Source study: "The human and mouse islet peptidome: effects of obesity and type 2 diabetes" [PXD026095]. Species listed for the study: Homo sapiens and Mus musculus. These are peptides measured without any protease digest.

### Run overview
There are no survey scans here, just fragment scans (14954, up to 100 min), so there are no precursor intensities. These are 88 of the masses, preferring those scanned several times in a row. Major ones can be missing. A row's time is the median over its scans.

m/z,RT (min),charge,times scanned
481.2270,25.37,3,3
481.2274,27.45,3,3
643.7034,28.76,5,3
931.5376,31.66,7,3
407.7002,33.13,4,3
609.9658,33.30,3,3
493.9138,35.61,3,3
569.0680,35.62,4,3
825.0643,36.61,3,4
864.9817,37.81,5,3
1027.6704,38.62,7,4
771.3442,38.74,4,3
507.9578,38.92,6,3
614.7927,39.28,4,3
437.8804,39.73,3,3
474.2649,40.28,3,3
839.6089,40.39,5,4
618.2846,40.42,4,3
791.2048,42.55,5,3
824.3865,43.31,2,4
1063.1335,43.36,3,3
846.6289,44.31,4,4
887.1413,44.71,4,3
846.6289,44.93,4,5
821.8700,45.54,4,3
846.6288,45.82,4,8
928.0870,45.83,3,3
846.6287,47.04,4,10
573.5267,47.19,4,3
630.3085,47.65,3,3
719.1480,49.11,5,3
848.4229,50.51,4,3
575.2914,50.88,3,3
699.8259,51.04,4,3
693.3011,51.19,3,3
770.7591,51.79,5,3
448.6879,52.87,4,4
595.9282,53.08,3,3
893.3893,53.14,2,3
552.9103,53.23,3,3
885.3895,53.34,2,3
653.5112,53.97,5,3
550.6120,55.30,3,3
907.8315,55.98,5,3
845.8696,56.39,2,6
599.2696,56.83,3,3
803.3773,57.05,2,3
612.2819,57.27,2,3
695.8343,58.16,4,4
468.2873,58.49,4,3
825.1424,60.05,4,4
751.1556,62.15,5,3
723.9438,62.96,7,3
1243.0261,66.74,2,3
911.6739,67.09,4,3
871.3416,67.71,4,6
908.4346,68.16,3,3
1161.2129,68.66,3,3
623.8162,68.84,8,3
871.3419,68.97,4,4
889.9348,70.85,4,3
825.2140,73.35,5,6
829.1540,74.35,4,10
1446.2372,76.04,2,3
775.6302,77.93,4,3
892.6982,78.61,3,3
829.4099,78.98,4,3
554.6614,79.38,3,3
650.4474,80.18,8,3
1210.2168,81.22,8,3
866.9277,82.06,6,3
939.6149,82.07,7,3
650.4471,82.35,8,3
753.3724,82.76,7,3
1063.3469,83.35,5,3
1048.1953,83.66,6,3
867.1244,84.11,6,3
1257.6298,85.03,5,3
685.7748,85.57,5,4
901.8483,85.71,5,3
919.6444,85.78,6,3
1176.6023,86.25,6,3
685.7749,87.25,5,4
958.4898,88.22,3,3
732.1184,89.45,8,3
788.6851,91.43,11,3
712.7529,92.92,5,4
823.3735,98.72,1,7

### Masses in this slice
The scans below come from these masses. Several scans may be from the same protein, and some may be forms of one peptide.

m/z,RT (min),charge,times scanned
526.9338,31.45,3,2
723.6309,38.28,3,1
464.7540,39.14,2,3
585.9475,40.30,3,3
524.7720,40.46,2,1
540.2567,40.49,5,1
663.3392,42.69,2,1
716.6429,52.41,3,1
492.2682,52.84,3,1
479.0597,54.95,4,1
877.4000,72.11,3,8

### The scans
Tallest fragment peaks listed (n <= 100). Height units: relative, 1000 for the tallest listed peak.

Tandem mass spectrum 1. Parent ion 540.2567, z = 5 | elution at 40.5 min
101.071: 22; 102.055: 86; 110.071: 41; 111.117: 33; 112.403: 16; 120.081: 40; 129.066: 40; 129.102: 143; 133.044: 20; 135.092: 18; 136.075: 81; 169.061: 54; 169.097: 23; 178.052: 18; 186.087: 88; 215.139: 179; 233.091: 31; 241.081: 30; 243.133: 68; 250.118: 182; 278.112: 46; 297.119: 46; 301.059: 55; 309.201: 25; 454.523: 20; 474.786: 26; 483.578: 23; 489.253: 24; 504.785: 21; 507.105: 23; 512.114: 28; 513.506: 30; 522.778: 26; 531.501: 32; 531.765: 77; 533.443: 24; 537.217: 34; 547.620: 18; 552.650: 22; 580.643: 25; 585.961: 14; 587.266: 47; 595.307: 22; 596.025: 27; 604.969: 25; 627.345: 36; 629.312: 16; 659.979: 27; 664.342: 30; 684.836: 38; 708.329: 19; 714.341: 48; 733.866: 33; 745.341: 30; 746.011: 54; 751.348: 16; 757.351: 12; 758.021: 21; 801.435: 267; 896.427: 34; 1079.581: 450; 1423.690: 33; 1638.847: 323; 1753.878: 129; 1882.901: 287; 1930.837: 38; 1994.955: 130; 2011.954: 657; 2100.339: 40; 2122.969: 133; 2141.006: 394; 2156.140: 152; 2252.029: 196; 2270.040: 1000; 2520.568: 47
Peptide: LEGQEEEEDNRDSSMKLSFRARA (0.90)
Labelled peaks: [(101.071, "Q immonium"), (102.055, "E immonium"), (120.081, "F immonium"), (186.087, "int. GQ"), (215.139, "a2"), (243.133, "b2"), (474.786, "y8 2+"), (627.345, "y11 2+"), (714.341, "y18 3+"), (757.351, "y19 3+"), (1638.847, "y14"), (1753.878, "y15"), (1882.901, "y16"), (1994.955, "y17-NH3"), (2011.954, "y17"), (2122.969, "y18-H2O"), (2141.006, "y18"), (2252.029, "y19-H2O"), (2270.040, "y19")]

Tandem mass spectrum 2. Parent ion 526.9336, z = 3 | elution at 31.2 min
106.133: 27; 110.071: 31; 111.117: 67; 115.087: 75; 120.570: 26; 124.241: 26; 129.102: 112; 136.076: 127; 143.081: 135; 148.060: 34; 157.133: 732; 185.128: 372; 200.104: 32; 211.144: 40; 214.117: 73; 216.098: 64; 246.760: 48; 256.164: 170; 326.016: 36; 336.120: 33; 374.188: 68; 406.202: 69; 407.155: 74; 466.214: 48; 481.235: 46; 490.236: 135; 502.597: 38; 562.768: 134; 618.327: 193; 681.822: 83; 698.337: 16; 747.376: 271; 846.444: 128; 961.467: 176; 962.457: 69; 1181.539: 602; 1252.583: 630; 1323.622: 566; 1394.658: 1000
Peptide: ALAAAGYDVEKNNSR (0.99)
Labelled peaks: [(115.087, "int. AA-CO"), (136.076, "Y immonium"), (143.081, "int. AA"), (157.133, "a2"), (185.128, "b2"), (200.104, "int. AAG"), (214.117, "int. AAA"), (256.164, "b3"), (336.120, "int. GYD"), (374.188, "y6 2+"), (407.155, "int. AGYD"), (481.235, "y8 2+"), (490.236, "y4"), (562.768, "y9 2+"), (618.327, "b7"), (747.376, "y6"), (846.444, "y7"), (961.467, "b10"), (1181.539, "y10"), (1252.583, "y11"), (1323.622, "y12"), (1394.658, "y13")]

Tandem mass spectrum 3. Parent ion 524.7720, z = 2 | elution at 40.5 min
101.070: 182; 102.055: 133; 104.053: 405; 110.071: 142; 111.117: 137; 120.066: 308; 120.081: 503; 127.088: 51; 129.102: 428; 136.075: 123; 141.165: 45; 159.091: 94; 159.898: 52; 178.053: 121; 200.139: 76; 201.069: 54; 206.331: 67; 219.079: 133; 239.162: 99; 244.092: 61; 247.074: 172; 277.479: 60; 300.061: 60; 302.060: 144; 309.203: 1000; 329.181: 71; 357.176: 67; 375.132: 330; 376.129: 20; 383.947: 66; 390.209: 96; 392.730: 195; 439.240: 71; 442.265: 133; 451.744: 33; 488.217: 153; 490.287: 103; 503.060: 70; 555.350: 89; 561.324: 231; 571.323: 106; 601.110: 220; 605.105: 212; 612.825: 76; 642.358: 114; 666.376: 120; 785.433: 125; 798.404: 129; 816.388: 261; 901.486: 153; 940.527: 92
Peptide: MDQLAKELT (0.95)
Labelled peaks: [(101.070, "Q immonium"), (102.055, "y1-H2O"), (104.053, "M immonium"), (120.066, "y1"), (219.079, "a2"), (247.074, "b2"), (329.181, "int. AKE"), (357.176, "int. DQL"), (375.132, "b3"), (392.730, "y7-H2O 2+"), (442.265, "int. LAKE"), (488.217, "b4"), (490.287, "y4"), (561.324, "y5"), (785.433, "y7-NH3"), (816.388, "b7")]

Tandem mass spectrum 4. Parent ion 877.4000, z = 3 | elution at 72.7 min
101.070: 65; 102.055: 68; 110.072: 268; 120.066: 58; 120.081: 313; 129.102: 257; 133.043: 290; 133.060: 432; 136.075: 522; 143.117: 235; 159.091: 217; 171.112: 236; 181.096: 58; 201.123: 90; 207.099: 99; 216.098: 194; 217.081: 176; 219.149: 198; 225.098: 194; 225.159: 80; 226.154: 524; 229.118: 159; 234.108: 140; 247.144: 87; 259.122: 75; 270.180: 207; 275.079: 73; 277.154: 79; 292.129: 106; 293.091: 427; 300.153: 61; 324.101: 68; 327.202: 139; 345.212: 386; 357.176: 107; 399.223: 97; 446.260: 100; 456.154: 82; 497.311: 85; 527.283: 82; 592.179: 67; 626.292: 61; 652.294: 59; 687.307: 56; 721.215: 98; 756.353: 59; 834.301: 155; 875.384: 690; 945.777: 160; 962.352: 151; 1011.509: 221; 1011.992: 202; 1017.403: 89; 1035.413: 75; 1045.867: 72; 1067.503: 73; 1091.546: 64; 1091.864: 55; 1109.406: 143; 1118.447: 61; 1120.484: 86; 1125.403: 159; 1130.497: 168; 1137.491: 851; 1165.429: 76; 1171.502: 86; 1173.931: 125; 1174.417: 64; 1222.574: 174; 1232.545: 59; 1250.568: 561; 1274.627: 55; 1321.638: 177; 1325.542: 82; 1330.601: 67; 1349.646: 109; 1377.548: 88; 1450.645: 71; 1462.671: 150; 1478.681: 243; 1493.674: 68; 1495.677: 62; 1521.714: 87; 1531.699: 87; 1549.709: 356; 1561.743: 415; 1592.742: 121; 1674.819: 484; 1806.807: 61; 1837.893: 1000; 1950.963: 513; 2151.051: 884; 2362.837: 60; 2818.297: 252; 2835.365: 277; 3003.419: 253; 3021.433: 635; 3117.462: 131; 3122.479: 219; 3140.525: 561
Peptide: no peptide assigned

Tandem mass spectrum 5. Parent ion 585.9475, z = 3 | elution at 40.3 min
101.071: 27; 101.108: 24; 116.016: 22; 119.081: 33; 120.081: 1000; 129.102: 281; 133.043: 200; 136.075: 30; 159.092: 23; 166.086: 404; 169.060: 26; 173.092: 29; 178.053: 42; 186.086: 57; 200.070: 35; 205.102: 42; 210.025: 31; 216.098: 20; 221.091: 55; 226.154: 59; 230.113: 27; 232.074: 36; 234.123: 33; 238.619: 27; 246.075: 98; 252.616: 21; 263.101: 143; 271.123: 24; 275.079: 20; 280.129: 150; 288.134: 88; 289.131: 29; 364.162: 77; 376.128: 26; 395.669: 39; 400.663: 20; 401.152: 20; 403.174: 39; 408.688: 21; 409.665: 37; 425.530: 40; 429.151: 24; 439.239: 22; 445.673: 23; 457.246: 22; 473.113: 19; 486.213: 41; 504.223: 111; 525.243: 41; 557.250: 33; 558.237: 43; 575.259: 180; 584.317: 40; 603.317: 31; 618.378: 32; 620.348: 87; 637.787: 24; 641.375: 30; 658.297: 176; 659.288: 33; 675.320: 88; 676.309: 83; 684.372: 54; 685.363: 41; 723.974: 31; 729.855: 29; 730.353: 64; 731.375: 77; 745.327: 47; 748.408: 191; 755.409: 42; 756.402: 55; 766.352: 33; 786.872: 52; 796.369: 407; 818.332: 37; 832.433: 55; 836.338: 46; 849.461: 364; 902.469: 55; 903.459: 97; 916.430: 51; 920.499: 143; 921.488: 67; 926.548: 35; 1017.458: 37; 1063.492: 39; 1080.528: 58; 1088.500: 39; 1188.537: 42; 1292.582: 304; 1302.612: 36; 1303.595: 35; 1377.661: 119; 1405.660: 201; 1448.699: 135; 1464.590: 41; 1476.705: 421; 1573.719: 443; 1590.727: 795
Peptide: KC(+57.02)NTATC(+57.02)ATQRLANF (0.99)
Labelled peaks: [(101.071, "Q immonium"), (101.108, "a1"), (120.081, "F immonium"), (133.043, "C(cam) immonium"), (166.086, "y1"), (173.092, "int. TA"), (186.086, "int. AN"), (216.098, "int. NT"), (230.113, "int. TQ"), (232.074, "int. C(+57.02)A"), (252.616, "b4 2+"), (263.101, "y2-NH3"), (271.123, "b2-H2O"), (275.079, "int. C(+57.02)N"), (280.129, "y2"), (288.134, "b5 2+"), (289.131, "b2"), (376.128, "int. C(+57.02)NT"), (403.174, "b3"), (409.665, "b7-H2O 2+"), (445.673, "b8-NH3 2+"), (486.213, "b4-H2O"), (504.223, "b4"), (557.250, "b5-H2O"), (558.237, "b5-NH3"), (575.259, "b5"), (603.317, "y5-NH3"), (620.348, "y5"), (637.787, "b11-H2O 2+"), (658.297, "b6-H2O"), (659.288, "b6-NH3"), (676.309, "b6"), (729.855, "b13-H2O 2+"), (731.375, "y6-NH3"), (748.408, "y6"), (786.872, "b14-H2O 2+"), (818.332, "b7-H2O"), (832.433, "y7-NH3"), (836.338, "b7"), (849.461, "y7"), (903.459, "y8-NH3"), (920.499, "y8"), (1063.492, "y9-NH3"), (1080.528, "y9"), (1292.582, "b11"), (1405.660, "b12"), (1448.699, "a13"), (1476.705, "b13"), (1573.719, "b14-NH3"), (1590.727, "b14")]

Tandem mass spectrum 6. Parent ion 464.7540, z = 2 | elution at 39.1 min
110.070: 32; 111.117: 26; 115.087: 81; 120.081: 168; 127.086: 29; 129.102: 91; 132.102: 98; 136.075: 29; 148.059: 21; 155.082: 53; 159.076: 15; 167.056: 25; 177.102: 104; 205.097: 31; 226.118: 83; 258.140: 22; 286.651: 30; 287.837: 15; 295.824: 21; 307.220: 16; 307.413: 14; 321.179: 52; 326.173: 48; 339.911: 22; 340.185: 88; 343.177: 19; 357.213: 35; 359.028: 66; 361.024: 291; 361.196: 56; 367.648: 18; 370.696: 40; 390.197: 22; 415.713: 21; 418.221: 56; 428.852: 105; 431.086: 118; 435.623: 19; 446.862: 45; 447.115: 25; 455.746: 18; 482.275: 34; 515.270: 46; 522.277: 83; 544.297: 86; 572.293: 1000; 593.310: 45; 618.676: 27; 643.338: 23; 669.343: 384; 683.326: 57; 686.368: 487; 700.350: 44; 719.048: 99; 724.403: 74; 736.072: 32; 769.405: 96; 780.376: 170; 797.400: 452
Peptide: GFRGPGPQL (0.90)
Labelled peaks: [(120.081, "F immonium"), (127.086, "int. GP-CO"), (132.102, "y1"), (155.082, "int. GP"), (177.102, "a2"), (205.097, "b2"), (226.118, "int. PQ"), (258.140, "b5 2+"), (286.651, "b6 2+"), (326.173, "b7-H2O 2+"), (340.185, "y3-NH3"), (357.213, "y3"), (361.196, "b3"), (390.197, "b8-H2O 2+"), (418.221, "b4"), (455.746, "prec-H2O 2+"), (515.270, "b5"), (544.297, "a6"), (572.293, "b6"), (669.343, "b7"), (724.403, "y7"), (769.405, "a8"), (780.376, "b8-NH3"), (797.400, "b8")]

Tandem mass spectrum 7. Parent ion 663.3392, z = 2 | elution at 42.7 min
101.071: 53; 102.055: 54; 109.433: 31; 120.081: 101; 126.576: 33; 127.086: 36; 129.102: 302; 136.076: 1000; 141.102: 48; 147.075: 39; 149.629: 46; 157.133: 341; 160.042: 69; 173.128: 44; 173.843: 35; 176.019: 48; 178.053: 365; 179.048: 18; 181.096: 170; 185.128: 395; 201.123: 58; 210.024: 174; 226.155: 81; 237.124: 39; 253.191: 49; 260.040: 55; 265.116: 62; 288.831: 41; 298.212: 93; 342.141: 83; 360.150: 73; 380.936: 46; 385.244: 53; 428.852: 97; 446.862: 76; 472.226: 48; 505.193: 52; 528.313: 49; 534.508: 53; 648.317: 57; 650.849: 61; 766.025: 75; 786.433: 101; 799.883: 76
Peptide: AILSSTNVGSNTY-(-0.98) (0.80)
Labelled peaks: [(136.076, "Y immonium"), (157.133, "a2"), (173.128, "int. LS-CO"), (181.096, "y1"), (185.128, "b2"), (201.123, "int. LS"), (298.212, "b3"), (360.150, "int. GSNT"), (385.244, "b4"), (786.433, "b8")]

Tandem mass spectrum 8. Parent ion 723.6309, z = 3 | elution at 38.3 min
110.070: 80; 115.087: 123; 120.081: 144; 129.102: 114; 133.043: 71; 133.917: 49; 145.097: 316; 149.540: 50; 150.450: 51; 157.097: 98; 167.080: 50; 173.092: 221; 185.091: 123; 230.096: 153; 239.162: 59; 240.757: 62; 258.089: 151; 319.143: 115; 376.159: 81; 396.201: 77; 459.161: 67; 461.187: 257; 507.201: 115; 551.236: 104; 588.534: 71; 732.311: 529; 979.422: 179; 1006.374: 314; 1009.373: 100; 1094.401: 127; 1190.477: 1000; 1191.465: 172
Peptide: TANKC(+57.02)FPC(+57.02)PSGGC(+57.02)PQMGHY (0.90)
Labelled peaks: [(110.070, "H immonium"), (120.081, "F immonium"), (133.043, "C(cam) immonium"), (145.097, "a2"), (157.097, "int. PS-CO"), (167.080, "int. PS-H2O"), (173.092, "b2"), (185.091, "int. PS"), (230.096, "int. PC(+57.02)-CO"), (258.089, "int. PC(+57.02)"), (319.143, "y2"), (376.159, "y3"), (459.161, "int. PSGGC(+57.02)"), (507.201, "y4"), (551.236, "int. PQMGH"), (732.311, "y6"), (979.422, "b8"), (1006.374, "y9"), (1190.477, "y11")]

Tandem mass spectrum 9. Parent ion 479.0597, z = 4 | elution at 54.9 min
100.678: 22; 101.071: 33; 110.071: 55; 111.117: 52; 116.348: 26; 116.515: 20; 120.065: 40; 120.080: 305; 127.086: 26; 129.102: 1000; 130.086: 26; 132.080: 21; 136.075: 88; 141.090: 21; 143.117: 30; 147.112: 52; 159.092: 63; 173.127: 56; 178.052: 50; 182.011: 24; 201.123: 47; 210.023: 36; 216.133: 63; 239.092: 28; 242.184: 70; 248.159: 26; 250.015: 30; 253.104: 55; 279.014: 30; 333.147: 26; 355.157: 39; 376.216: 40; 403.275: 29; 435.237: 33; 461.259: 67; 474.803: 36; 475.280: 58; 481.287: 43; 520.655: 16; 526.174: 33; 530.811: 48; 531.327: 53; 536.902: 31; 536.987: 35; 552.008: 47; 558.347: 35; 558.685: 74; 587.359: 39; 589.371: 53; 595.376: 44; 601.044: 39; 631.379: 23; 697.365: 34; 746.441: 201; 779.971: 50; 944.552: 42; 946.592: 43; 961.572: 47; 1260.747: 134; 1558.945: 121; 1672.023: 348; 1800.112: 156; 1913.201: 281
Peptide: IKLGLKSLVSKGTLVQTK (0.50) / IKLGIKSLVSKGTLVQTK (0.50)
Labelled peaks for the leading candidate: [(101.071, "Q immonium"), (129.102, "y1-H2O"), (130.086, "y1-NH3"), (147.112, "y1"), (242.184, "b2"), (248.159, "y2"), (376.216, "y3"), (474.803, "prec-NH3 4+"), (475.280, "y4"), (481.287, "y9 2+"), (530.811, "y10 2+"), (587.359, "y11 2+"), (746.441, "y7"), (779.971, "y15 2+"), (944.552, "y9-NH3"), (961.572, "y9"), (1260.747, "y12"), (1558.945, "y15"), (1672.023, "y16"), (1800.112, "y17"), (1913.201, "prec")]

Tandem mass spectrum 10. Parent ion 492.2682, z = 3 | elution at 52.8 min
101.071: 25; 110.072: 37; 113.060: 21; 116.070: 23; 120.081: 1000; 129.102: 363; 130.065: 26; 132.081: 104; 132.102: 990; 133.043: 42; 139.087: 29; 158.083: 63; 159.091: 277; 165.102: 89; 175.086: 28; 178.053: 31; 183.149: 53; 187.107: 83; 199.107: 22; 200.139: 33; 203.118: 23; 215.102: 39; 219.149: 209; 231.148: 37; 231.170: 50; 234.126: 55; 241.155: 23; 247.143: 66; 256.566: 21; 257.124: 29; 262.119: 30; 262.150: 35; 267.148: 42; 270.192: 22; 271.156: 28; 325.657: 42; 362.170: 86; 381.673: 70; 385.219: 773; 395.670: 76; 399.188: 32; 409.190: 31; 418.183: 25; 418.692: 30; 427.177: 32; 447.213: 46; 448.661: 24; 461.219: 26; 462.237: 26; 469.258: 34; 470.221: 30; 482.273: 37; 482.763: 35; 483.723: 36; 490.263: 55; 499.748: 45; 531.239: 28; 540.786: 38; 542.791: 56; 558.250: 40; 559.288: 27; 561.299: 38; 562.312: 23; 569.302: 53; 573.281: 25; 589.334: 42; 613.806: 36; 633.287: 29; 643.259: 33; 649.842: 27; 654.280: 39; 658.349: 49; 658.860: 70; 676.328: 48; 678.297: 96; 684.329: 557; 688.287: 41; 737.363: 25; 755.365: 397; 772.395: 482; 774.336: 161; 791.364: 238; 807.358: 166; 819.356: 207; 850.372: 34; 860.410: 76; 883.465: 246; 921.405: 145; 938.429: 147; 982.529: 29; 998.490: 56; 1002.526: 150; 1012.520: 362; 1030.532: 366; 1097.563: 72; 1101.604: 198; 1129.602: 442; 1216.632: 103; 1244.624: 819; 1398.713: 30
Peptide: RLDPSDAKFVDVI (0.99)
Labelled peaks: [(120.081, "F immonium"), (132.102, "y1"), (187.107, "int. VD-CO"), (200.139, "int. AK"), (215.102, "int. VD"), (219.149, "int. FV-CO"), (231.170, "y2"), (247.143, "int. FV"), (270.192, "b2"), (362.170, "int. FVD"), (385.219, "b3"), (462.237, "int. DAKF"), (482.273, "b4"), (490.263, "int. KFVD"), (569.302, "b5"), (613.806, "b11-H2O 2+"), (684.329, "b6"), (737.363, "b7-H2O"), (755.365, "b7"), (883.465, "b8"), (1012.520, "b9-H2O"), (1030.532, "b9"), (1101.604, "a10"), (1129.602, "b10"), (1216.632, "a11"), (1244.624, "b11")]

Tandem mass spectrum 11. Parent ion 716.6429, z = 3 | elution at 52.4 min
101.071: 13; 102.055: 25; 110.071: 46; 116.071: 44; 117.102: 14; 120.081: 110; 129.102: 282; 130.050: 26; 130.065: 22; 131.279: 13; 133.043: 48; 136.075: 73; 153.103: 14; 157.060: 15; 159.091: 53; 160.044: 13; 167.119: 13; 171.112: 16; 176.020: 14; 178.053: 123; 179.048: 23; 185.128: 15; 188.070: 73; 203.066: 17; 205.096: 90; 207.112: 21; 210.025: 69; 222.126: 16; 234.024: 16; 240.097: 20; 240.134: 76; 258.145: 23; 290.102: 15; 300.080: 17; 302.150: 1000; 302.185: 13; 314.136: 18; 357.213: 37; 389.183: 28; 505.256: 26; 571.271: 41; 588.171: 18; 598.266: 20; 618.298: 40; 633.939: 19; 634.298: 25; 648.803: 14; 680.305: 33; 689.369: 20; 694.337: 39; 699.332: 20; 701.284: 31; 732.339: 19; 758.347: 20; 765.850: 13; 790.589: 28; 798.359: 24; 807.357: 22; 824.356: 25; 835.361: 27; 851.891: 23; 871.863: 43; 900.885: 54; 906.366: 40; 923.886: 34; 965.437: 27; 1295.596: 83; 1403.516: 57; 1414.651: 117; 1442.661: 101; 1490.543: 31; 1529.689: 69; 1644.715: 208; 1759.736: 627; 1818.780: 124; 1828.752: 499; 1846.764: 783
Peptide: KEVC(+57.02)YERLGC(+57.02)FSDDSPW (0.99)
Labelled peaks: [(102.055, "E immonium"), (120.081, "F immonium"), (133.043, "C(cam) immonium"), (136.075, "Y immonium"), (159.091, "W immonium"), (171.112, "int. LG"), (203.066, "int. SD"), (205.096, "y1"), (240.134, "b2-H2O"), (258.145, "b2"), (302.150, "y2"), (357.213, "b3"), (389.183, "y3"), (680.305, "b5"), (871.863, "b14-NH3 2+"), (923.886, "b15 2+"), (965.437, "b7"), (1295.596, "b10"), (1414.651, "a11"), (1442.661, "b11"), (1529.689, "b12"), (1644.715, "b13"), (1759.736, "b14"), (1818.780, "a15"), (1828.752, "b15-H2O"), (1846.764, "b15")]

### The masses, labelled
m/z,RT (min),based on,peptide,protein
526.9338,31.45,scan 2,ALAAAGYDVEKNNSR,H1-4 (or a close relative)
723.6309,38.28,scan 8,TANKC(+57.02)FPC(+57.02)PSGGC(+57.02)PQMGHY,PNLIP
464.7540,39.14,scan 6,GFRGPGPQL,CHGA
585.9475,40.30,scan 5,KC(+57.02)NTATC(+57.02)ATQRLANF,IAPP
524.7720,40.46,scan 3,MDQLAKELT,CHGA
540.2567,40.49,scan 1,LEGQEEEEDNRDSSMKLSFRARA,CHGA
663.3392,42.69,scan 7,AILSSTNVGSNTY-(-0.98) (uncertain),"IAPP, if the peptide is right"
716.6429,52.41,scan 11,KEVC(+57.02)YERLGC(+57.02)FSDDSPW,PNLIP
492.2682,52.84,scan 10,RLDPSDAKFVDVI,PNLIP
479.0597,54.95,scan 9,IKLGLKSLVSKGTLVQTK (I or L uncertain),H1-4 (or a close relative)
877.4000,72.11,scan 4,unassigned,-

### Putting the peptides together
- Scans 1, 3 and 6: 3 peptides of Chromogranin-A (CHGA, P10645, Homo sapiens). These scans cover residues 345-353, 358-380 and 382-390 of its 457 residues.
- Scans 2 and 9: 2 peptides of Histone H1.4 (H1-4, P10412, Homo sapiens). These scans cover residues 65-97 of its 219 residues. Each could also come from a close relative.
- Scans 8, 10 and 11: 3 peptides of Pancreatic triacylglycerol lipase (PNLIP, P16233, Homo sapiens). These scans cover residues 17-33, 207-219 and 309-327 of its 465 residues.